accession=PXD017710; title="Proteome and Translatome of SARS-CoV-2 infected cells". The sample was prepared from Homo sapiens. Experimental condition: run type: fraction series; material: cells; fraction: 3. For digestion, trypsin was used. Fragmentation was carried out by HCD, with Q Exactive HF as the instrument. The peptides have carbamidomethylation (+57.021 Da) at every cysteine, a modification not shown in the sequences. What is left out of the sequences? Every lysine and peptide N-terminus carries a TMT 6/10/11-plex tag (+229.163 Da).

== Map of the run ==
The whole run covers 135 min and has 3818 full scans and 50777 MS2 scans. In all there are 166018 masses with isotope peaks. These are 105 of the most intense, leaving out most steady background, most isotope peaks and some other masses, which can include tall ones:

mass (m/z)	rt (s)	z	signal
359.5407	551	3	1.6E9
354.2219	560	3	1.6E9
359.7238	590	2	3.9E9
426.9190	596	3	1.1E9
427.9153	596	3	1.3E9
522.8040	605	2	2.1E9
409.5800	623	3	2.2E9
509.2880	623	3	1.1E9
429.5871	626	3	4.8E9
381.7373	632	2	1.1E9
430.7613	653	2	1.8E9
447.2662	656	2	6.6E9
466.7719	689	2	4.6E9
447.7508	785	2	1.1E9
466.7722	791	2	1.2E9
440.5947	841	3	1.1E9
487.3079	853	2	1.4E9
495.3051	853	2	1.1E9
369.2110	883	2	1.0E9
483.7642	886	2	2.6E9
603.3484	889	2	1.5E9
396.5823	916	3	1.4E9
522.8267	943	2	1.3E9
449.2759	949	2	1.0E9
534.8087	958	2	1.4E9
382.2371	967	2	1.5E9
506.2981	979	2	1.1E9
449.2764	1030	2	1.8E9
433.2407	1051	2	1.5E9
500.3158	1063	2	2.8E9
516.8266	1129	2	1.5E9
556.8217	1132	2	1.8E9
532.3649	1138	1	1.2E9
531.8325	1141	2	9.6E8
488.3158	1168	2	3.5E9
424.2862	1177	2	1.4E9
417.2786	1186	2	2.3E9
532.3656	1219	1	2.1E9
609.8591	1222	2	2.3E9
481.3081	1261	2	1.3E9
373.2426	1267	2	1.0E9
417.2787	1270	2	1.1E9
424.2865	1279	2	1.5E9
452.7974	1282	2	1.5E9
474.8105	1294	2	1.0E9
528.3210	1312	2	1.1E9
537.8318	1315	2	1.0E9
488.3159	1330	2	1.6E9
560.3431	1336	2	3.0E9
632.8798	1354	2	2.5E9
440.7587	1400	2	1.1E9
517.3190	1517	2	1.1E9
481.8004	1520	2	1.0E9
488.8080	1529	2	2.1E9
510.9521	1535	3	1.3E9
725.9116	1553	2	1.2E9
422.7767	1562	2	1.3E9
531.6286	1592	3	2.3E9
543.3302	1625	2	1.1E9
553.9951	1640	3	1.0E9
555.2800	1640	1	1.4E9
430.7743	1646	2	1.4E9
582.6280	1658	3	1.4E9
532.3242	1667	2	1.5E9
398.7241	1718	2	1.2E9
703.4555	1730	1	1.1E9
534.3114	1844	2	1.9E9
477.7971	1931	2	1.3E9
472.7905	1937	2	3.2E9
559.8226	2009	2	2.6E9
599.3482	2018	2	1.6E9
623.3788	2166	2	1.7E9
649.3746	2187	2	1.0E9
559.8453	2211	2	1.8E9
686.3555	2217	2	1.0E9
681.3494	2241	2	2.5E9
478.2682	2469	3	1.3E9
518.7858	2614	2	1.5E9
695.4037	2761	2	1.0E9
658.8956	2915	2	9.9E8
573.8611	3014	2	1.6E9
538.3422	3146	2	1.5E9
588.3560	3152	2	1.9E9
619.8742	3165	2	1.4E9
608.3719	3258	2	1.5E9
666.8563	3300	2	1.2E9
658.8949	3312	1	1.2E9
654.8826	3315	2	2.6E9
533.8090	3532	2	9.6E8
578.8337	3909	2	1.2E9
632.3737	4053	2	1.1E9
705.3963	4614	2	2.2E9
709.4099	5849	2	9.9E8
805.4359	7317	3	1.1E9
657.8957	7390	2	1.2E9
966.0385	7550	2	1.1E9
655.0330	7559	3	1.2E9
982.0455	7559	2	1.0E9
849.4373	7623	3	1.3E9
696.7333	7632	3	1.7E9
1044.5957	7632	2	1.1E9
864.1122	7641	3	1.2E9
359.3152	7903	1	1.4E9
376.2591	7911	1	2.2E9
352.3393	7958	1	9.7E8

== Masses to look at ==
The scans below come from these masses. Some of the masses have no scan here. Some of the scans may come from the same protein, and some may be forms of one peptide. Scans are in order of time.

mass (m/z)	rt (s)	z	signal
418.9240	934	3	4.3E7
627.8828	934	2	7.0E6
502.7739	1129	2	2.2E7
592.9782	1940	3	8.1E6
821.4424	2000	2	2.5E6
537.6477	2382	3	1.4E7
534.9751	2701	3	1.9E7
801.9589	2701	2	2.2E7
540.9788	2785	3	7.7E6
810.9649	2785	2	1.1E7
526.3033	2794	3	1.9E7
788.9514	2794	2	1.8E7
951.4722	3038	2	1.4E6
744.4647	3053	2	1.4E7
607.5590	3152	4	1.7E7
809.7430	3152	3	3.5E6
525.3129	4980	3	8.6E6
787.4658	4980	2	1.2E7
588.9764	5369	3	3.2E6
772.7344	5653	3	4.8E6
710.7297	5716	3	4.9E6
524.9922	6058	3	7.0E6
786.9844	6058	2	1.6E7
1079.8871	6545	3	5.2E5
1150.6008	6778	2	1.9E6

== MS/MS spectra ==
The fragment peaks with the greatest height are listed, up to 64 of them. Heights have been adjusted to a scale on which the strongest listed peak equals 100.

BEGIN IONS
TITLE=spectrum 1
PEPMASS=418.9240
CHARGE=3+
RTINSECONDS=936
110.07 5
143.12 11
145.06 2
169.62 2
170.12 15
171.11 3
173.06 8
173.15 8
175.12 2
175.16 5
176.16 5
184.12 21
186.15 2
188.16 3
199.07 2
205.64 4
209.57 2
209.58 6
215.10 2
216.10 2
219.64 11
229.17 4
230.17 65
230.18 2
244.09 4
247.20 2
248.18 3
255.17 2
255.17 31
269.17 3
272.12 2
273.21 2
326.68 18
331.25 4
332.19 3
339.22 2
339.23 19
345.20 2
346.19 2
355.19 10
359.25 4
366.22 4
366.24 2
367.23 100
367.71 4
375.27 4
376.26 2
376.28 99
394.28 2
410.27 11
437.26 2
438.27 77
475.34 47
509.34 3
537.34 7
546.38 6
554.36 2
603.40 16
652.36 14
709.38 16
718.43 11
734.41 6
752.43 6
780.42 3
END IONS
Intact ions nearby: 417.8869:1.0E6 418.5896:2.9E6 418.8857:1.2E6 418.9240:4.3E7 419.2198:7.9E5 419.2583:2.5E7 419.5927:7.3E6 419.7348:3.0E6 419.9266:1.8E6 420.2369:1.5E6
Possible sequences:
1. HAVDGAVK [near certain, 99%]
What each peak is: 110.07 is immonium H; 143.12 is int. AV-28; 145.06 is int. DG-28; 171.11 is int. AV; 173.06 is int. DG; 184.12 is b_1^2; 215.10 is int. VD; 219.64 is b_2^2; 230.17 is intact tag; 244.09 is int. DGA; 269.17 is b_3^2; 272.12 is int. VDG; 326.68 is b_4^2; 339.23 is a_1; 346.19 is b_5-18^2; 355.19 is b_5^2; 359.25 is y_1-17; 367.23 is b_1; 376.28 is y_1; 410.27 is a_2; 438.27 is b_2; 475.34 is y_2; 509.34 is a_3; 537.34 is b_3; 546.38 is y_3; 603.40 is y_4; 652.36 is b_4; 709.38 is b_5; 718.43 is y_5; 752.43 is a_6; 780.42 is b_6

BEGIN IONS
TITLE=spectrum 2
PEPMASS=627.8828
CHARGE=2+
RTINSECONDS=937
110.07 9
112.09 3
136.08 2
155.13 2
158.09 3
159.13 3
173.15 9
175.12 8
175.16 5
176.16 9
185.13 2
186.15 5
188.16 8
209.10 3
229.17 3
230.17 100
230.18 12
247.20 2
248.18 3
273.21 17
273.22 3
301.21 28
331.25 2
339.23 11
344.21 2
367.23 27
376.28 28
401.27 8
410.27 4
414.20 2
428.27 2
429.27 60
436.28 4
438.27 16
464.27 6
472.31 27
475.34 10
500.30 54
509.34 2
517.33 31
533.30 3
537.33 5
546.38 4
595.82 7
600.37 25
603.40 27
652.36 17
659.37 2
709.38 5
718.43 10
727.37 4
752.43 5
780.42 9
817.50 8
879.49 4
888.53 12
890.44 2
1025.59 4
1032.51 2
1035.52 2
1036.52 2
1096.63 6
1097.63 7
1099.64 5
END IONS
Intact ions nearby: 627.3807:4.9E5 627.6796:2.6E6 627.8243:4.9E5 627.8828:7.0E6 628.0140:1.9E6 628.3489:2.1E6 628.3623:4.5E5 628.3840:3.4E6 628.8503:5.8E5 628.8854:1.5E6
Same neutral mass as scan 1, in a different charge state and at about the same time. Recurring here: scan 1's b_4, b_5, b_6, y_1, y_2, y_3, y_4 and y_5.
Possible sequences:
1. HAVDGAVK [near certain, 99%]
What each peak is: 110.07 is immonium H; 230.17 is intact tag; 339.23 is a_1; 367.23 is b_1; 376.28 is y_1; 410.27 is a_2; 438.27 is b_2; 475.34 is y_2; 509.34 is a_3; 537.33 is b_3; 546.38 is y_3; 603.40 is y_4; 652.36 is b_4; 709.38 is b_5; 718.43 is y_5; 752.43 is a_6; 780.42 is b_6; 817.50 is y_6; 879.49 is b_7; 888.53 is y_7

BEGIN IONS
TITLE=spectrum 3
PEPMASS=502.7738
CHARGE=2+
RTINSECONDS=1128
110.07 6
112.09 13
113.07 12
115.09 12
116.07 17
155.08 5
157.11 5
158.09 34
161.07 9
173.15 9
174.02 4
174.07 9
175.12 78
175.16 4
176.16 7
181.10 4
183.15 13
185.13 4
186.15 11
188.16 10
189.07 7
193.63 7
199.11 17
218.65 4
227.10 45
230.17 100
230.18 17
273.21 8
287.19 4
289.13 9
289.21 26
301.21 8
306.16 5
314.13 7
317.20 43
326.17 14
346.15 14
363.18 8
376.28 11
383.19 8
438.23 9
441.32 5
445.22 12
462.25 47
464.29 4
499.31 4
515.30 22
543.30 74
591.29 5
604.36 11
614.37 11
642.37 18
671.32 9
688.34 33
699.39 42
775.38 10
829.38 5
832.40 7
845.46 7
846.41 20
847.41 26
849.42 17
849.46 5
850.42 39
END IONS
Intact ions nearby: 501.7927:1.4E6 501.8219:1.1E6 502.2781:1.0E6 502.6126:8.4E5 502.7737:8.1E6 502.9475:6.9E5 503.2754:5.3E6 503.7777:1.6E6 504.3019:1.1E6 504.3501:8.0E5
Possible sequences:
1. SPEVGMR [near certain, 99%]
What each peak is: 112.09 is immonium R-17; 157.11 is y_1-18; 158.09 is y_1-17; 161.07 is int. GM-28; 175.12 is y_1; 189.07 is int. GM; 199.11 is int. PE-28; 227.10 is int. PE; 230.17 is intact tag; 289.13 is y_2-17; 289.21 is a_1; 306.16 is y_2; 317.20 is b_1; 326.17 is int. PEV; 346.15 is y_3-17; 363.18 is y_3; 383.19 is int. PEVG; 445.22 is y_4-17; 462.25 is y_4; 515.30 is a_3; 543.30 is b_3; 591.29 is y_5; 614.37 is a_4; 642.37 is b_4; 671.32 is y_6-17; 688.34 is y_6; 699.39 is b_5

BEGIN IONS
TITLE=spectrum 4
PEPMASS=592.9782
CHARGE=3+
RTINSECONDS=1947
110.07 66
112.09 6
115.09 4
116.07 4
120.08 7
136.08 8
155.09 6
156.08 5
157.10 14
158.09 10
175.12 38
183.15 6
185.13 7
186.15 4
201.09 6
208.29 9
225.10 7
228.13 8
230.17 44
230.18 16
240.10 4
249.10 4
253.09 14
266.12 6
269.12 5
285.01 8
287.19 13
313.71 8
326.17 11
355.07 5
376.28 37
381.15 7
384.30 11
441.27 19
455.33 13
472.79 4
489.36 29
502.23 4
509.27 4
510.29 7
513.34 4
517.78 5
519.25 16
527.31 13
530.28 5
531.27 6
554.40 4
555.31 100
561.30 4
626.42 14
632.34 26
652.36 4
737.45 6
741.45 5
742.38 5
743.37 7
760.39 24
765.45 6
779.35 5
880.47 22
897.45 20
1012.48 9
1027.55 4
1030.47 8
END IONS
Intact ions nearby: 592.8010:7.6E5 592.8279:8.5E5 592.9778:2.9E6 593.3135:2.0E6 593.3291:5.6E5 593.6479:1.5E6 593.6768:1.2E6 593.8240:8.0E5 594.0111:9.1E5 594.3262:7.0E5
Possible sequences:
1. GPGNPLDHQITNER [near certain, 99%]
What each peak is: 110.07 is immonium H; 112.09 is immonium R-17; 158.09 is y_1-17; 175.12 is y_1; 225.10 is int. DH-28; 230.17 is intact tag; 253.09 is int. DH; 266.12 is int. HQ; 269.12 is int. PGN; 287.19 is b_1; 326.17 is int. PLD; 381.15 is int. DHQ; 441.27 is b_3; 502.23 is y_4-17; 509.27 is b_8^2; 519.25 is y_4; 527.31 is a_4; 555.31 is b_4; 632.34 is y_5; 652.36 is b_5; 737.45 is a_6; 742.38 is y_6-18; 743.37 is y_6-17; 760.39 is y_6; 765.45 is b_6; 880.47 is b_7; 897.45 is y_7; 1012.48 is y_8

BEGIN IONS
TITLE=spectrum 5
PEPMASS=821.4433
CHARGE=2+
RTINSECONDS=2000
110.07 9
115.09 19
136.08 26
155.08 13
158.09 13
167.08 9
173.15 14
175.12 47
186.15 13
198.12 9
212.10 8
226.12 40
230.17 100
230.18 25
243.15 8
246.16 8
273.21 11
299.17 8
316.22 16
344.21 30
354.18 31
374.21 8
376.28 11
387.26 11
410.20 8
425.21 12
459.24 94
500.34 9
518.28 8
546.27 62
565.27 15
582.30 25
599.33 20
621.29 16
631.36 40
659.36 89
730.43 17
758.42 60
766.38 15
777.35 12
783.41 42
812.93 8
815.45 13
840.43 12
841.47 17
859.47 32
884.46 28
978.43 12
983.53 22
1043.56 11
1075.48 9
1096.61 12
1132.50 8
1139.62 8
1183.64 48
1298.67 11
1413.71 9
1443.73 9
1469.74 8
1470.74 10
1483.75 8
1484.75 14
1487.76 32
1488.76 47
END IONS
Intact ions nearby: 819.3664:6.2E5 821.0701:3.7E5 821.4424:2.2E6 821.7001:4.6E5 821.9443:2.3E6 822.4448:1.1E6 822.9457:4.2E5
Possible sequences:
1. NDSLVTPSPQQAR [near certain, 99%]
What each peak is: 158.09 is y_1-17; 175.12 is y_1; 198.12 is int. PQ-28; 226.12 is int. PQ; 230.17 is intact tag; 246.16 is y_2; 316.22 is a_1; 344.21 is b_1; 354.18 is int. PQQ; 374.21 is y_3; 410.20 is int. PSPQ; 425.21 is int. PQQA; 459.24 is b_2; 518.28 is a_3; 546.27 is b_3; 582.30 is y_5-17; 599.33 is y_5; 631.36 is a_4; 659.36 is b_4; 730.43 is a_5; 758.42 is b_5; 766.38 is y_7-17; 783.41 is y_7; 812.93 is parent-17^2; 841.47 is b_6-18; 859.47 is b_6; 884.46 is y_8; 983.53 is y_9; 1043.56 is b_8; 1096.61 is y_10; 1183.64 is y_11; 1298.67 is y_12

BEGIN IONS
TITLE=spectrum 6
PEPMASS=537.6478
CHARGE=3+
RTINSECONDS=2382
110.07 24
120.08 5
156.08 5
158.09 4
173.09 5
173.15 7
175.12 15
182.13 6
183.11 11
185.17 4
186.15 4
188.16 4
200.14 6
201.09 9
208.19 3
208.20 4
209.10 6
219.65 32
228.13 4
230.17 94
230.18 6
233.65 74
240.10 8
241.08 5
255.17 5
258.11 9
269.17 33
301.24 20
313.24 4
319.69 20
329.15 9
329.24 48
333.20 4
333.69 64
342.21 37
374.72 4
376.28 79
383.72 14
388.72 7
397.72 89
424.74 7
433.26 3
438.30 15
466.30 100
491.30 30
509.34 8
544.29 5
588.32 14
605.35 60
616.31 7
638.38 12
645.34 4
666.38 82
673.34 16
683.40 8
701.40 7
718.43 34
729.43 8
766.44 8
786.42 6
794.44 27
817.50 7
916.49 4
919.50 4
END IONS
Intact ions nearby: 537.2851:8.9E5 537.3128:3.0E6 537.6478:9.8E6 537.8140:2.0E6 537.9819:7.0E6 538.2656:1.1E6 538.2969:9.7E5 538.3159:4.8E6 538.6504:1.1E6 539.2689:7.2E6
Possible sequences:
1. VHAEQVLNDK [near certain, 99%]
What each peak is: 110.07 is immonium H; 173.09 is int. AE-28; 200.14 is int. QV-28; 201.09 is int. AE; 209.10 is int. HA; 228.13 is int. QV; 230.17 is intact tag; 233.65 is b_2^2; 240.10 is int. EQ-18; 258.11 is int. EQ; 269.17 is b_3^2; 301.24 is a_1; 329.15 is int. AEQ; 329.24 is b_1; 333.69 is b_4^2; 376.28 is y_1; 388.72 is b_5-18^2; 397.72 is b_5^2; 438.30 is a_2; 466.30 is b_2; 491.30 is y_2; 509.34 is a_3; 588.32 is y_3-17; 605.35 is y_3; 638.38 is a_4; 666.38 is b_4; 701.40 is y_4-17; 718.43 is y_4; 766.44 is a_5; 794.44 is b_5; 817.50 is y_5

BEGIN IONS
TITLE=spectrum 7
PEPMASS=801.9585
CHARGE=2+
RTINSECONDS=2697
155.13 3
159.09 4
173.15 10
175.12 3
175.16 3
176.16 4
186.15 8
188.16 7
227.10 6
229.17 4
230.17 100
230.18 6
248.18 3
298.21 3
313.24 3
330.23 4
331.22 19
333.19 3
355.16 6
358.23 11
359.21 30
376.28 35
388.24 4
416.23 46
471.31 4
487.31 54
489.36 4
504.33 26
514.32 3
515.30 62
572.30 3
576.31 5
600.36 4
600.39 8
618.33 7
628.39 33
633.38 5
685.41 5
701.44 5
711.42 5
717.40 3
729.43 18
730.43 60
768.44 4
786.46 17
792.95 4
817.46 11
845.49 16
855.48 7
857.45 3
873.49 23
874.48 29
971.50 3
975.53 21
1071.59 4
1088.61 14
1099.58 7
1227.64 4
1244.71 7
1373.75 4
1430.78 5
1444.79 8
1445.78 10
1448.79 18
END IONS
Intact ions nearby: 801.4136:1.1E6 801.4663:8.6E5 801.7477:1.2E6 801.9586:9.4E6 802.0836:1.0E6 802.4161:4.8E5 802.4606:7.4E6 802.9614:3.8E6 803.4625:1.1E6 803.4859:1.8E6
Possible sequences:
1. EGVLTGSPEQK [near certain, 99%]
What each peak is: 227.10 is int. PE; 230.17 is intact tag; 331.22 is a_1; 355.16 is int. PEQ; 359.21 is b_1; 376.28 is y_1; 388.24 is a_2; 416.23 is b_2; 487.31 is a_3; 504.33 is y_2; 515.30 is b_3; 600.39 is a_4; 628.39 is b_4; 633.38 is y_3; 701.44 is a_5; 711.42 is b_5-18; 729.43 is b_5; 730.43 is y_4; 768.44 is b_6-18; 786.46 is b_6; 792.95 is parent-18^2; 817.46 is y_5; 845.49 is a_7; 855.48 is b_7-18; 857.45 is y_6-17; 873.49 is b_7; 874.48 is y_6; 975.53 is y_7; 1071.59 is y_8-17; 1088.61 is y_8; 1099.58 is b_9; 1227.64 is b_10; 1244.71 is y_10

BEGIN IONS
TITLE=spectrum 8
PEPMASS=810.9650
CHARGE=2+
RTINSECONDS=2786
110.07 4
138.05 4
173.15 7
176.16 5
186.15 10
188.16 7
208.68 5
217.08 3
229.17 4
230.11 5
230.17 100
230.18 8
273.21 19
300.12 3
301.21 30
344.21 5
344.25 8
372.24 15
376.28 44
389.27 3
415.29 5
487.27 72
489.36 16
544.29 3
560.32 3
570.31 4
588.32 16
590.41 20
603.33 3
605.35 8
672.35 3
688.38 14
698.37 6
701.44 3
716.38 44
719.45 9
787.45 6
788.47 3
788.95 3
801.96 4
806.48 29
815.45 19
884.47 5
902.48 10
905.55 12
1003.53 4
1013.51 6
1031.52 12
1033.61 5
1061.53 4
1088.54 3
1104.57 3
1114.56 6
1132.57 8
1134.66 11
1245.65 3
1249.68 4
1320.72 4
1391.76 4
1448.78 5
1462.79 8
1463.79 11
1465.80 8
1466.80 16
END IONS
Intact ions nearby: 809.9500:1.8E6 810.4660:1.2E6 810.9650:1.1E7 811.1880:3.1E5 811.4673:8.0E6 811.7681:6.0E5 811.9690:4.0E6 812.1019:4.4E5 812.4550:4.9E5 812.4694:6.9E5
Possible sequences:
1. AADTQVSETLK [near certain, 99%]
What each peak is: 217.08 is int. DT; 230.11 is int. TQ; 230.17 is intact tag; 273.21 is a_1; 301.21 is b_1; 344.25 is a_2; 372.24 is b_2; 376.28 is y_1; 487.27 is b_3; 489.36 is y_2; 560.32 is a_4; 570.31 is b_4-18; 588.32 is b_4; 590.41 is y_3; 688.38 is a_5; 698.37 is b_5-18; 701.44 is y_4-18; 716.38 is b_5; 719.45 is y_4; 787.45 is a_6; 788.47 is y_5-18; 801.96 is parent-18^2; 806.48 is y_5; 815.45 is b_6; 884.47 is b_7-18; 902.48 is b_7; 905.55 is y_6; 1003.53 is a_8; 1013.51 is b_8-18; 1031.52 is b_8; 1033.61 is y_7; 1104.57 is a_9; 1114.56 is b_9-18; 1132.57 is b_9; 1134.66 is y_8; 1245.65 is b_10; 1249.68 is y_9; 1320.72 is y_10

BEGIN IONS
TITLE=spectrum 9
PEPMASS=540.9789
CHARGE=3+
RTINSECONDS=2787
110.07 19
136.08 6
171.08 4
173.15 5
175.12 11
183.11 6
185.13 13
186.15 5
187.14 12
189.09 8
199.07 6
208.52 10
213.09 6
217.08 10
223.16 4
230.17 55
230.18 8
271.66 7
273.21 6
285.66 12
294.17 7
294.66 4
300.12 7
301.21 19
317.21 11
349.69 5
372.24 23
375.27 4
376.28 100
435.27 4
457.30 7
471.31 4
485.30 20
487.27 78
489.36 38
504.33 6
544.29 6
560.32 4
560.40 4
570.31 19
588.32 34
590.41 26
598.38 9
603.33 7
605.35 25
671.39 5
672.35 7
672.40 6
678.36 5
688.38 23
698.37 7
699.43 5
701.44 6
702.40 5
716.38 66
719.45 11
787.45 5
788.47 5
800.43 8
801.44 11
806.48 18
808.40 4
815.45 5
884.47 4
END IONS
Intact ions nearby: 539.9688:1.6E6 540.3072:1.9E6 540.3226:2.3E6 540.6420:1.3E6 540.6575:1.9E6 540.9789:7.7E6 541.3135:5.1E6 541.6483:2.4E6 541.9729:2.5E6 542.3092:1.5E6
The same neutral mass as scan 8, in a different charge state and at about the same time. Shared peaks include that scan's b_4, b_5, b_6, y_1, y_2, y_3, y_4 and y_5.
Possible sequences:
1. AADTQVSETLK [near certain, 99%]
What each peak is: 189.09 is int. DT-28; 199.07 is int. DT-18; 217.08 is int. DT; 230.17 is intact tag; 273.21 is a_1; 301.21 is b_1; 372.24 is b_2; 376.28 is y_1; 487.27 is b_3; 489.36 is y_2; 560.32 is a_4; 570.31 is b_4-18; 588.32 is b_4; 590.41 is y_3; 688.38 is a_5; 698.37 is b_5-18; 701.44 is y_4-18; 716.38 is b_5; 719.45 is y_4; 787.45 is a_6; 788.47 is y_5-18; 806.48 is y_5; 815.45 is b_6; 884.47 is b_7-18

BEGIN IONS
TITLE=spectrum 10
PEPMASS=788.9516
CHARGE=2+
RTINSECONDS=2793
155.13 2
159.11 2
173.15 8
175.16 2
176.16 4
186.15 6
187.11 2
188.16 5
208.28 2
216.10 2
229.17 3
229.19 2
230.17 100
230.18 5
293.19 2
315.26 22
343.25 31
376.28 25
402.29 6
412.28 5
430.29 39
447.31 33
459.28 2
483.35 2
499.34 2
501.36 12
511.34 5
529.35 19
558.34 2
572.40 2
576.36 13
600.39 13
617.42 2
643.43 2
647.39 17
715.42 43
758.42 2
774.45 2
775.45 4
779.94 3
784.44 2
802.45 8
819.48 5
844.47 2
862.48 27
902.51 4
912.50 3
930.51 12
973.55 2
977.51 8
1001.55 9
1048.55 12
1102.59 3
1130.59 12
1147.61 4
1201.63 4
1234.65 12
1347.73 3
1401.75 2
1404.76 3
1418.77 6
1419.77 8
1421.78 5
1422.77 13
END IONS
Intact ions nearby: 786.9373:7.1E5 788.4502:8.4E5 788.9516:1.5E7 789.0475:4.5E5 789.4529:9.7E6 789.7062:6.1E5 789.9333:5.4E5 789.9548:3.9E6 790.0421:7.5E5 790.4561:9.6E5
Possible sequences:
1. LSVADSQAEAK [near certain, 99%]
What each peak is: 159.11 is int. SV-28; 187.11 is int. SV; 216.10 is int. SQ; 230.17 is intact tag; 315.26 is a_1; 343.25 is b_1; 376.28 is y_1; 402.29 is a_2; 412.28 is b_2-18; 430.29 is b_2; 447.31 is y_2; 501.36 is a_3; 511.34 is b_3-18; 529.35 is b_3; 558.34 is y_3-18; 572.40 is a_4; 576.36 is y_3; 600.39 is b_4; 647.39 is y_4; 715.42 is b_5; 758.42 is y_5-17; 774.45 is a_6; 775.45 is y_5; 779.94 is parent-18^2; 784.44 is b_6-18; 802.45 is b_6; 844.47 is y_6-18; 862.48 is y_6; 902.51 is a_7; 912.50 is b_7-18; 930.51 is b_7; 973.55 is a_8; 977.51 is y_7; 1001.55 is b_8; 1048.55 is y_8; 1102.59 is a_9; 1130.59 is b_9; 1147.61 is y_9; 1201.63 is b_10; 1234.65 is y_10

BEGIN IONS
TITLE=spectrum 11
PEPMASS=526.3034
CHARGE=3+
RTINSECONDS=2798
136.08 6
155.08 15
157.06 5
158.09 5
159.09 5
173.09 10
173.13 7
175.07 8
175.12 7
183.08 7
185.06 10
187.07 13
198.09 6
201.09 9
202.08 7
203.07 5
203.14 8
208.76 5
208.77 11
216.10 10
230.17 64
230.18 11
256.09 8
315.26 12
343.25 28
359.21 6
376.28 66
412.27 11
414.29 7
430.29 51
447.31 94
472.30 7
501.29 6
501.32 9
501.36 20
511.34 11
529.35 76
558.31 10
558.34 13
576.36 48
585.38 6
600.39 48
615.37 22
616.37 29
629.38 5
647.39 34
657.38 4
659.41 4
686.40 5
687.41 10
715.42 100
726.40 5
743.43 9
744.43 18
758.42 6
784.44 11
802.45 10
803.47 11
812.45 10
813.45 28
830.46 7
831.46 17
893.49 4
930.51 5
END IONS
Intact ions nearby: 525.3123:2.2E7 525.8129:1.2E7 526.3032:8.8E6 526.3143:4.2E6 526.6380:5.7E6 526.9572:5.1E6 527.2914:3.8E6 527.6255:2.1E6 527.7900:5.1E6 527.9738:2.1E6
Same neutral mass as scan 10, in a different charge state and at about the same time. Recurring here: scan 10's b_4, b_5, b_6, b_7, y_1, y_2, y_3 and y_4.
Possible sequences:
1. LSVADSQAEAK [near certain, 99%]
What each peak is: 173.09 is int. AE-28; 175.07 is int. DS-28; 183.08 is int. AE-18; 185.06 is int. DS-18; 187.07 is int. AD; 198.09 is int. SQ-18; 201.09 is int. AE; 203.07 is int. DS; 216.10 is int. SQ; 230.17 is intact tag; 315.26 is a_1; 343.25 is b_1; 376.28 is y_1; 412.27 is b_2-18; 430.29 is b_2; 447.31 is y_2; 501.36 is a_3; 511.34 is b_3-18; 529.35 is b_3; 558.34 is y_3-18; 576.36 is y_3; 600.39 is b_4; 629.38 is y_4-18; 647.39 is y_4; 715.42 is b_5; 758.42 is y_5-17; 784.44 is b_6-18; 802.45 is b_6; 930.51 is b_7

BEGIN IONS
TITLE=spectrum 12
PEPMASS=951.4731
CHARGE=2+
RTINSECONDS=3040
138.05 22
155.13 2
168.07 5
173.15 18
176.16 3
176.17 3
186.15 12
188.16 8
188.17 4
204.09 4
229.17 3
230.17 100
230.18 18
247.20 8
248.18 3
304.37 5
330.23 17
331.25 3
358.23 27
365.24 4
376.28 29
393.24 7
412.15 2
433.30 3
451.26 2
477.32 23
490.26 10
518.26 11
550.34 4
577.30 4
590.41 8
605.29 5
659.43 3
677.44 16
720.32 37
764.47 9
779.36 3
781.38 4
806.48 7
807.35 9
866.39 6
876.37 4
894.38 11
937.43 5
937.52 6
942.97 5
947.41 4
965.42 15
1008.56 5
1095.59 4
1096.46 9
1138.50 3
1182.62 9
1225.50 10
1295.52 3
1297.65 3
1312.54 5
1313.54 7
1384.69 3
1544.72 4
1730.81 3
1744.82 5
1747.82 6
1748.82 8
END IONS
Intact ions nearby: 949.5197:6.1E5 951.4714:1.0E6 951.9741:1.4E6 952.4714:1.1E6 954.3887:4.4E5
Possible sequences:
1. QCSDSSAMESLTK [near certain, 99%]
What each peak is: 230.17 is intact tag; 330.23 is a_1; 358.23 is b_1; 376.28 is y_1; 477.32 is y_2; 490.26 is a_2; 518.26 is b_2; 577.30 is a_3; 590.41 is y_3; 605.29 is b_3; 659.43 is y_4-18; 677.44 is y_4; 720.32 is b_4; 779.36 is a_5; 806.48 is y_5; 807.35 is b_5; 866.39 is a_6; 876.37 is b_6-18; 894.38 is b_6; 937.43 is a_7; 937.52 is y_6; 942.97 is parent-17^2; 947.41 is b_7-18; 965.42 is b_7; 1008.56 is y_7; 1095.59 is y_8; 1096.46 is b_8; 1182.62 is y_9; 1225.50 is b_9; 1297.65 is y_10; 1312.54 is b_10; 1313.54 is b_10 13C; 1384.69 is y_11; 1544.72 is y_12

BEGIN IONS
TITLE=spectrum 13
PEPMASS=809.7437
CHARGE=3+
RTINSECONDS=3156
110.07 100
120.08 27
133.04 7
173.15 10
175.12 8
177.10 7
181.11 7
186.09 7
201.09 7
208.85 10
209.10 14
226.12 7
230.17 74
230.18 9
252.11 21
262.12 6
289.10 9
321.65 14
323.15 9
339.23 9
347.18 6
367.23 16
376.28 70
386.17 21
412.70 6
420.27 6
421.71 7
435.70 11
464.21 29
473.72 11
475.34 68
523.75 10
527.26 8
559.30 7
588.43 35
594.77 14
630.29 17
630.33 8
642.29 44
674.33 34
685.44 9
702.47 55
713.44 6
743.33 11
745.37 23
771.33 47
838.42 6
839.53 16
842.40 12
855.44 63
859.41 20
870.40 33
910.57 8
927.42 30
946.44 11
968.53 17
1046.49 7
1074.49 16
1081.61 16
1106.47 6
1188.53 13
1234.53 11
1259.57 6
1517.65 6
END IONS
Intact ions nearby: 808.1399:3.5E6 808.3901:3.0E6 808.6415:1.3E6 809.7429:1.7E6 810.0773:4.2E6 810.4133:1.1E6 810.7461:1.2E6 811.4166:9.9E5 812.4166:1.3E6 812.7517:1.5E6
Possible sequences:
1. HCDEVGFNAEEAHNIVK [near certain, 99%]
What each peak is: 110.07 is immonium H; 120.08 is immonium F; 133.04 is immonium C(cam); 181.11 is int. AH-28; 186.09 is int. NA; 201.09 is int. AE; 209.10 is int. AH; 230.17 is intact tag; 252.11 is int. HN; 262.12 is int. FN; 321.65 is b_3^2; 323.15 is int. AHN; 339.23 is a_1; 367.23 is b_1; 376.28 is y_1; 386.17 is b_4^2; 420.27 is y_5^2; 435.70 is b_5^2; 464.21 is b_6^2; 475.34 is y_2; 527.26 is b_2; 588.43 is y_3; 594.77 is b_8^2; 630.29 is b_9^2; 642.29 is b_3; 685.44 is y_4-17; 702.47 is y_4; 743.33 is a_4; 771.33 is b_4; 839.53 is y_5; 842.40 is a_5; 870.40 is b_5; 910.57 is y_6; 927.42 is b_6; 1046.49 is a_7; 1074.49 is b_7; 1188.53 is b_8; 1259.57 is b_9; 1517.65 is b_11
Another precursor seems to contribute: NTNDANSCQIIIPQNQVNR, 3+, precursor 810.08. Ions: 175.12 is y_1; 559.30 is b_3; 630.33 is y_5; 674.33 is b_4; 745.37 is b_5; 855.44 is y_7; 859.41 is b_6; 946.44 is b_7; 968.53 is y_8; 1081.61 is y_9; 1106.47 is b_8; 1234.53 is b_9

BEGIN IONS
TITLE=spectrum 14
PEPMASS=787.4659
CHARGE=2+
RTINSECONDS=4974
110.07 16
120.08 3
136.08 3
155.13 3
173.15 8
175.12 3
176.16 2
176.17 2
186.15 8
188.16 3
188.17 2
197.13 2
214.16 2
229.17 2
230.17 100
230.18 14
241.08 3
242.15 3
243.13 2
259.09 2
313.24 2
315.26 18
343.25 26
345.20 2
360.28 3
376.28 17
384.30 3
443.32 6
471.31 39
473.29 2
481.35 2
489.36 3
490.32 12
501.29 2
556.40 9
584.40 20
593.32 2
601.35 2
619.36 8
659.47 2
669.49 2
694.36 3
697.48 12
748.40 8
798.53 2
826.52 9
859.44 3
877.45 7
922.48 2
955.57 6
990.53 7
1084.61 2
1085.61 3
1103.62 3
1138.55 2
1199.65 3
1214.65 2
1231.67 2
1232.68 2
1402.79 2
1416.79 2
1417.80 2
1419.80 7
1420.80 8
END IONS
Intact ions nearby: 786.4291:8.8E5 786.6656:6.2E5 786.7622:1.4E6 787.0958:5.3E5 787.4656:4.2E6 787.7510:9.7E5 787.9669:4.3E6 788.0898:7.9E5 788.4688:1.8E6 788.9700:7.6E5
Possible sequences:
1. LQLLEEENK [near certain, 99%]
What each peak is: 214.16 is int. QL-28; 230.17 is intact tag; 241.08 is int. EE-18; 242.15 is int. QL; 243.13 is int. LE; 259.09 is int. EE; 315.26 is a_1; 343.25 is b_1; 376.28 is y_1; 443.32 is a_2; 471.31 is b_2; 473.29 is y_2-17; 490.32 is y_2; 556.40 is a_3; 584.40 is b_3; 601.35 is y_3-18; 619.36 is y_3; 669.49 is a_4; 697.48 is b_4; 748.40 is y_4; 798.53 is a_5; 826.52 is b_5; 859.44 is y_5-18; 877.45 is y_5; 955.57 is b_6; 990.53 is y_6; 1084.61 is b_7; 1085.61 is y_7-18; 1103.62 is y_7; 1214.65 is y_8-17; 1231.67 is y_8; 1232.68 is y_8 13C

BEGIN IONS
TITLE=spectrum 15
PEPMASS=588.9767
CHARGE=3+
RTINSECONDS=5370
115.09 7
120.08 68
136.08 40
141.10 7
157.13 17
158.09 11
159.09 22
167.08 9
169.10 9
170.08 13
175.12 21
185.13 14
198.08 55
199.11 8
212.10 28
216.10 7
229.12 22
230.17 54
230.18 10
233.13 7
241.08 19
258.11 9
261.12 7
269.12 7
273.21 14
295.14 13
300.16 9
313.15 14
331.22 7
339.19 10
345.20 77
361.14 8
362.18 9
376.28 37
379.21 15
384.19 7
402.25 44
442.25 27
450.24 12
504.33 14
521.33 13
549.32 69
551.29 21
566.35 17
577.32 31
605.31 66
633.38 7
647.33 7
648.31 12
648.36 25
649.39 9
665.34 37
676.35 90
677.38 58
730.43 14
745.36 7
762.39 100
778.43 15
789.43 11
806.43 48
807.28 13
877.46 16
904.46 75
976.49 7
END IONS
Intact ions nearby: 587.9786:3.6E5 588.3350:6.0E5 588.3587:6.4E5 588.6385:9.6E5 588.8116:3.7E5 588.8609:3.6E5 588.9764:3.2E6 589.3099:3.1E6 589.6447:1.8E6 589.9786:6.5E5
Possible sequences:
1. DPYALDVPNTAFGR [near certain, 99%]
What each peak is: 120.08 is immonium F; 136.08 is immonium Y; 157.13 is int. AL-28; 158.09 is y_1-17; 175.12 is y_1; 185.13 is int. AL; 212.10 is int. PN; 216.10 is int. NT; 229.12 is int. LD; 230.17 is intact tag; 233.13 is int. PY-28; 261.12 is int. PY; 295.14 is int. PNT-18; 300.16 is int. ALD; 313.15 is int. PNT; 345.20 is b_1; 362.18 is y_3-17; 379.21 is y_3; 384.19 is int. PNTA; 442.25 is b_2; 450.24 is y_4; 551.29 is y_5; 577.32 is a_3; 605.31 is b_3; 647.33 is y_6-18; 648.31 is y_6-17; 648.36 is a_4; 665.34 is y_6; 676.35 is b_4; 745.36 is y_7-17; 762.39 is y_7; 789.43 is b_5; 904.46 is b_6; 976.49 is y_9

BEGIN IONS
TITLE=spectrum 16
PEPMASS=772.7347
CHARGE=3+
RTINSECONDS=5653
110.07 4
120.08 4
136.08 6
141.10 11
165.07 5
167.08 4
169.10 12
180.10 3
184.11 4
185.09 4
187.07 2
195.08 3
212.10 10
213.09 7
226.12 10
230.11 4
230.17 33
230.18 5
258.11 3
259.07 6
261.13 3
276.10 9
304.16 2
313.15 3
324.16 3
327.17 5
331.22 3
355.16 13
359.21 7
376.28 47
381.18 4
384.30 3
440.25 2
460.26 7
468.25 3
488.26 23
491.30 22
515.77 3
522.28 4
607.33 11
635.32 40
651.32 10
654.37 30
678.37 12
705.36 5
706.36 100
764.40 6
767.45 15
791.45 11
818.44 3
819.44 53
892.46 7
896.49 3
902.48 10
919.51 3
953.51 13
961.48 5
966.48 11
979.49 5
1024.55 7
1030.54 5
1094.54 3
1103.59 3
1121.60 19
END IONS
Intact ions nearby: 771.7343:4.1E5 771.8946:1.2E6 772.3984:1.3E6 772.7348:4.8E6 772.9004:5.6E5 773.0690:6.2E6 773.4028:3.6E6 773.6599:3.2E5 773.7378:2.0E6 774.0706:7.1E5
Possible sequences:
1. EEFAIM(ox)QTPAGELYDK [near certain, 99%]
What each peak is: 120.08 is immonium F; 136.08 is immonium Y; 141.10 is int. PA-28; 169.10 is int. PA; 187.07 is int. GE; 212.10 is int. QT-18; 226.12 is int. PAG; 230.11 is int. QT; 230.17 is intact tag; 258.11 is int. AGE; 261.13 is int. IM(ox); 276.10 is int. M(ox)Q; 327.17 is int. QTP; 331.22 is a_1; 355.16 is int. PAGE; 359.21 is b_1; 376.28 is y_1; 460.26 is a_2; 468.25 is int. PAGEL; 488.26 is b_2; 491.30 is y_2; 607.33 is a_3; 635.32 is b_3; 654.37 is y_3; 678.37 is a_4; 706.36 is b_4; 767.45 is y_4; 791.45 is a_5; 819.44 is b_5; 896.49 is y_5; 902.48 is b_6-64; 953.51 is y_6; 966.48 is b_6; 979.49 is y_15^2; 1024.55 is y_7; 1030.54 is b_7-64; 1094.54 is b_7; 1103.59 is y_8-18; 1121.60 is y_8

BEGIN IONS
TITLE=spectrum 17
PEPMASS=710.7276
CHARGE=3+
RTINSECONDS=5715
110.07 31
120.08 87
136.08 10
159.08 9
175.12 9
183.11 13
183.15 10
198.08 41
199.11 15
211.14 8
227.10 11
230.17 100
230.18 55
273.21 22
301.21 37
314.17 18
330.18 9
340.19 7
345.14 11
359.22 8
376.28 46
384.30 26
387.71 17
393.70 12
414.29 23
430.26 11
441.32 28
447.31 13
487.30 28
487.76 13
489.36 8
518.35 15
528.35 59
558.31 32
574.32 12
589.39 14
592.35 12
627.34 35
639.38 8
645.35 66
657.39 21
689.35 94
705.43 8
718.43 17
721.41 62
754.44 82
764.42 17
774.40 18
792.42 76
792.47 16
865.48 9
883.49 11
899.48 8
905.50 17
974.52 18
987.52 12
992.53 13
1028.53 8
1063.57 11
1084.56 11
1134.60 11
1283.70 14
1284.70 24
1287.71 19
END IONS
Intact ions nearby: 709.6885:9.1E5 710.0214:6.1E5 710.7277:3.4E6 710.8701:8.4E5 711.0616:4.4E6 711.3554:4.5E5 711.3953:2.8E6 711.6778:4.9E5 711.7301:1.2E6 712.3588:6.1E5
Possible sequences:
1. ALCDPLEEVREAAAK [near certain, 99%]
What each peak is: 230.17 is intact tag; 273.21 is a_1; 301.21 is b_1; 340.19 is int. PLE; 376.28 is y_1; 414.29 is b_2; 447.31 is y_2; 487.30 is y_7^2; 518.35 is y_3; 574.32 is b_3; 589.39 is y_4; 689.35 is b_4; 718.43 is y_5; 721.41 is y_11^2; 899.48 is b_6; 1028.53 is b_7

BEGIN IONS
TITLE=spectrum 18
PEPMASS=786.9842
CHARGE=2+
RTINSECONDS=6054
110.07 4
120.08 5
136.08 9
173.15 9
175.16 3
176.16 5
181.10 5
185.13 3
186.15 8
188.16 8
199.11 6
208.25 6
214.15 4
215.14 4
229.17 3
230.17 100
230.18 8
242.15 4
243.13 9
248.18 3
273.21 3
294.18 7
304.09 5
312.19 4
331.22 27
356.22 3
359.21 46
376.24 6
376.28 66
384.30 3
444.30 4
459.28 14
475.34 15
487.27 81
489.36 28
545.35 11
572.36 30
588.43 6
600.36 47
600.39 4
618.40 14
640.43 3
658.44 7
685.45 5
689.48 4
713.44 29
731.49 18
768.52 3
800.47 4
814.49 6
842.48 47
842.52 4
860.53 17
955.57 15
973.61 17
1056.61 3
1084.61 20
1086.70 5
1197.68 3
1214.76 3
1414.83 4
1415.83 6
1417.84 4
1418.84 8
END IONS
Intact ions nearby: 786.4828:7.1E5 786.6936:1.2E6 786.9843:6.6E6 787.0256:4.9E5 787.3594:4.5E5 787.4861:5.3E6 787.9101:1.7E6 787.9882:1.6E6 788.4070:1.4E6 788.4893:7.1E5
Possible sequences:
1. EQIIELELK [near certain, 99%]
What each peak is: 214.15 is int. QI-28; 215.14 is int. IE-28; 230.17 is intact tag; 242.15 is int. QI; 243.13 is int. IE; 331.22 is a_1; 356.22 is int. IIE; 359.21 is b_1; 376.28 is y_1; 459.28 is a_2; 487.27 is b_2; 489.36 is y_2; 572.36 is a_3; 600.36 is b_3; 600.39 is y_3-18; 618.40 is y_3; 685.45 is a_4; 713.44 is b_4; 731.49 is y_4; 814.49 is a_5; 842.48 is b_5; 842.52 is y_5-18; 860.53 is y_5; 955.57 is b_6; 973.61 is y_6; 1056.61 is a_7; 1084.61 is b_7; 1086.70 is y_7; 1197.68 is b_8; 1214.76 is y_8

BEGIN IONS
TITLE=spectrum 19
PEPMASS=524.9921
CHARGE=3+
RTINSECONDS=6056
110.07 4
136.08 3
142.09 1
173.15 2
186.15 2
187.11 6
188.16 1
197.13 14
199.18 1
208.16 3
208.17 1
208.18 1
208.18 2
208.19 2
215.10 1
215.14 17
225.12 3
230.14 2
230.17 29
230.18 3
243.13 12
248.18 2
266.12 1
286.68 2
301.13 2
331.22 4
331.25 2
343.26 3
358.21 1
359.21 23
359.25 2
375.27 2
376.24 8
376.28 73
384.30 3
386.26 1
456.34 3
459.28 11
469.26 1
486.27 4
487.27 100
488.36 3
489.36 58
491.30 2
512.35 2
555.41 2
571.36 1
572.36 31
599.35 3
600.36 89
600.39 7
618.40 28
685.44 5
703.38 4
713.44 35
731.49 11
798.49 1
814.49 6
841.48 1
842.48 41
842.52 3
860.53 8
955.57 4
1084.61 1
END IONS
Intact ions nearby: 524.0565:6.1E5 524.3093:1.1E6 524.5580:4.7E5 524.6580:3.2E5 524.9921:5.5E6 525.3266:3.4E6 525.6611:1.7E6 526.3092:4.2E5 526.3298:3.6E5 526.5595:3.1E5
The same neutral mass as scan 18, at another charge and at about the same time. The peaks in common include scan 18's b_5, b_6, b_7, y_1, y_2, y_3, y_4 and y_5.
Possible sequences:
1. EQIIELELK [near certain, 99%]
What each peak is: 215.14 is int. IE-28; 225.12 is int. IE-18; 230.17 is intact tag; 243.13 is int. IE; 331.22 is a_1; 359.21 is b_1; 359.25 is y_1-17; 376.28 is y_1; 459.28 is a_2; 469.26 is b_2-18; 487.27 is b_2; 489.36 is y_2; 572.36 is a_3; 600.36 is b_3; 600.39 is y_3-18; 618.40 is y_3; 685.44 is a_4; 713.44 is b_4; 731.49 is y_4; 814.49 is a_5; 842.48 is b_5; 842.52 is y_5-18; 860.53 is y_5; 955.57 is b_6; 1084.61 is b_7

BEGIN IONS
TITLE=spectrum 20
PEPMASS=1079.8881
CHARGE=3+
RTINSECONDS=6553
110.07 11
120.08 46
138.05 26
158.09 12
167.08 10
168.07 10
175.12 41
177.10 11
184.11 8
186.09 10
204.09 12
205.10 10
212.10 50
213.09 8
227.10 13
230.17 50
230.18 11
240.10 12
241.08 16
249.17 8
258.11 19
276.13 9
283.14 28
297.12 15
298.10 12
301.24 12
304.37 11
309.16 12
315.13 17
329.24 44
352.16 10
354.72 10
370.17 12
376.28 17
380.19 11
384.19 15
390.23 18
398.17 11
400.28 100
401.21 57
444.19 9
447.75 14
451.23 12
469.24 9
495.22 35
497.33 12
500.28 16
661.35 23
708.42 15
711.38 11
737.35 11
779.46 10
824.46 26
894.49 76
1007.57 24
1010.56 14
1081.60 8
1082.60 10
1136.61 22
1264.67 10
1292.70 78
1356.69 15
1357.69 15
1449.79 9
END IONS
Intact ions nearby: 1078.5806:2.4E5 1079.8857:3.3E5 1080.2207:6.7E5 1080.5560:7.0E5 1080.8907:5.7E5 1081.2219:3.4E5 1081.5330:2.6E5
Possible sequences:
1. VAPPNADLEQGFQEGVPNASVIM(ox)QVPER [very likely, 90%]
What each peak is: 120.08 is immonium F; 158.09 is y_1-17; 175.12 is y_1; 177.10 is int. GF-28; 184.11 is int. PN-28; 186.09 is int. NA; 205.10 is int. GF; 212.10 is int. PN; 227.10 is int. PE; 230.17 is intact tag; 240.10 is int. EQ-18; 258.11 is int. EQ; 276.13 is int. FQ; 283.14 is int. PNA; 297.12 is int. EQG-18; 301.24 is a_1; 309.16 is int. PPN; 315.13 is int. EQG; 329.24 is b_1; 370.17 is int. PNAS; 380.19 is int. APPN; 384.19 is y_3-17; 398.17 is int. PNAD; 400.28 is b_2; 401.21 is y_3; 469.24 is int. PNASV; 495.22 is int. PPNAD; 497.33 is b_3; 500.28 is y_4; 708.42 is b_5; 711.38 is y_6-64; 779.46 is b_6; 824.46 is y_7-64; 894.49 is b_7; 1007.57 is b_8; 1010.56 is y_9-64; 1081.60 is y_10-64; 1082.60 is y_10-64 13C; 1136.61 is b_9; 1264.67 is b_10; 1292.70 is y_12-64; 1356.69 is y_12; 1357.69 is y_12 13C

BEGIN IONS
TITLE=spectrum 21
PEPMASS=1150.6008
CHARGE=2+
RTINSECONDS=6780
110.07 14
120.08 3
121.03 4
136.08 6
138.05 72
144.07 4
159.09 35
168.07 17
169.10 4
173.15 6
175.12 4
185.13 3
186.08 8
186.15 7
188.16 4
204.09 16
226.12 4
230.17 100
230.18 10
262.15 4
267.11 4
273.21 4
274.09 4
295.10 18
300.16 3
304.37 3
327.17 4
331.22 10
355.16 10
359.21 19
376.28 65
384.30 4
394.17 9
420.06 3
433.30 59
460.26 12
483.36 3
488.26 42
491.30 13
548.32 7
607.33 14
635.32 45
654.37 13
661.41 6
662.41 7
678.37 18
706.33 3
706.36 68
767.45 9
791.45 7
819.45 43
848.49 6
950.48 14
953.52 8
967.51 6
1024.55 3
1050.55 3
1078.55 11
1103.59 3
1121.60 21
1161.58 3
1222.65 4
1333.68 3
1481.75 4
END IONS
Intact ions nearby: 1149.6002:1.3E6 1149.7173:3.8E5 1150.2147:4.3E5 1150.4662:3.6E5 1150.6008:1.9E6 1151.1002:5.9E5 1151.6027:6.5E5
Compared with scan 16, this peptide measures about 16.00 Da lighter. The peaks in common include that scan's b_5, y_1, y_2, y_3, y_4, y_6, y_7 and y_8. Moved by the same mass: that scan's b_6 to 950.48, b_7 to 1078.55.
Possible sequences:
1. EEFAIMQTPAGELYDK [near certain, 99%]
What each peak is: 120.08 is immonium F; 136.08 is immonium Y; 169.10 is int. PA; 185.13 is int. AI; 226.12 is int. PAG; 230.17 is intact tag; 300.16 is int. GEL; 327.17 is int. QTP; 331.22 is a_1; 355.16 is int. PAGE; 359.21 is b_1; 376.28 is y_1; 460.26 is a_2; 488.26 is b_2; 491.30 is y_2; 607.33 is a_3; 635.32 is b_3; 654.37 is y_3; 678.37 is a_4; 706.36 is b_4; 767.45 is y_4; 791.45 is a_5; 819.45 is b_5; 950.48 is b_6; 953.52 is y_6; 1024.55 is y_7; 1050.55 is a_7; 1078.55 is b_7; 1103.59 is y_8-18; 1121.60 is y_8; 1161.58 is b_8-18; 1222.65 is y_9; 1333.68 is y_10-17; 1481.75 is y_11

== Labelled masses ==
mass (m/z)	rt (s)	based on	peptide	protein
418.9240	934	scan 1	HAVDGAVK	GCN1
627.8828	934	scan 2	HAVDGAVK	GCN1
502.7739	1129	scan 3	SPEVGMR	GCN1
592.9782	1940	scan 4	GPGNPLDHQITNER	MIA2 (or a close relative)
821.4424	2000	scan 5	NDSLVTPSPQQAR	MFF
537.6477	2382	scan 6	VHAEQVLNDK	MIA2 (or a close relative)
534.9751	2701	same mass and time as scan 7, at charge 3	EGVLTGSPEQK	GCN1
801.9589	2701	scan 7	EGVLTGSPEQK	GCN1
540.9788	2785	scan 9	AADTQVSETLK	GCN1
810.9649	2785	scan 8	AADTQVSETLK	GCN1
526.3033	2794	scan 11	LSVADSQAEAK	GCN1
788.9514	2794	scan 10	LSVADSQAEAK	GCN1
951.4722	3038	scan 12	QCSDSSAMESLTK	GCN1
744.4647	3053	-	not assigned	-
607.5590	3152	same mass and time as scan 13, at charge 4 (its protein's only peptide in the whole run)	HCDEVGFNAEEAHNIVK	DYNLT3 (rests on one peptide)
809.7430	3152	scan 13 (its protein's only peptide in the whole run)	HCDEVGFNAEEAHNIVK	DYNLT3 (rests on one peptide)
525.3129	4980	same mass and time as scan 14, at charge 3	LQLLEEENK	MFF (or a close relative)
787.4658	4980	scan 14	LQLLEEENK	MFF (or a close relative)
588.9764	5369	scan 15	DPYALDVPNTAFGR	MIA2 (or a close relative)
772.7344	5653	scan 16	EEFAIM(ox)QTPAGELYDK	GCN1
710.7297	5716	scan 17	ALCDPLEEVREAAAK	GCN1
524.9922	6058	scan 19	EQIIELELK	GCN1
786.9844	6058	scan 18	EQIIELELK	GCN1
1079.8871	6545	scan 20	VAPPNADLEQGFQEGVPNASVIM(ox)QVPER	MFF (or a close relative)
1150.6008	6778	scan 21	EEFAIMQTPAGELYDK	GCN1

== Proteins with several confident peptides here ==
- Scans 1, 2, 3, 7, 8, 9, 10, 11, 12, 16, 17, 18, 19 and 21: 9 peptides of Stalled ribosome sensor GCN1 (GCN1, Q92616). These scans cover residues 2-12, 160-167, 328-340, 499-509, 761-776, 803-811, 2013-2027, 2162-2168 and 2270-2280 of its 2671 residues.
- Scans 4, 6 and 15: 3 peptides of Isoform 6 of Melanoma inhibitory activity protein 2 (MIA2, Q96PC5-7). These scans cover residues 251-260, 501-514 and 561-574 of its 804 residues. Each could also come from a close relative.
- Scans 5, 14 and 20: 3 peptides of Isoform 2 of Mitochondrial fission factor (MFF, Q9GZY8-2). These scans cover residues 29-56, 144-156 and 256-264 of its 291 residues. 2 of the peptides could also come from a close relative.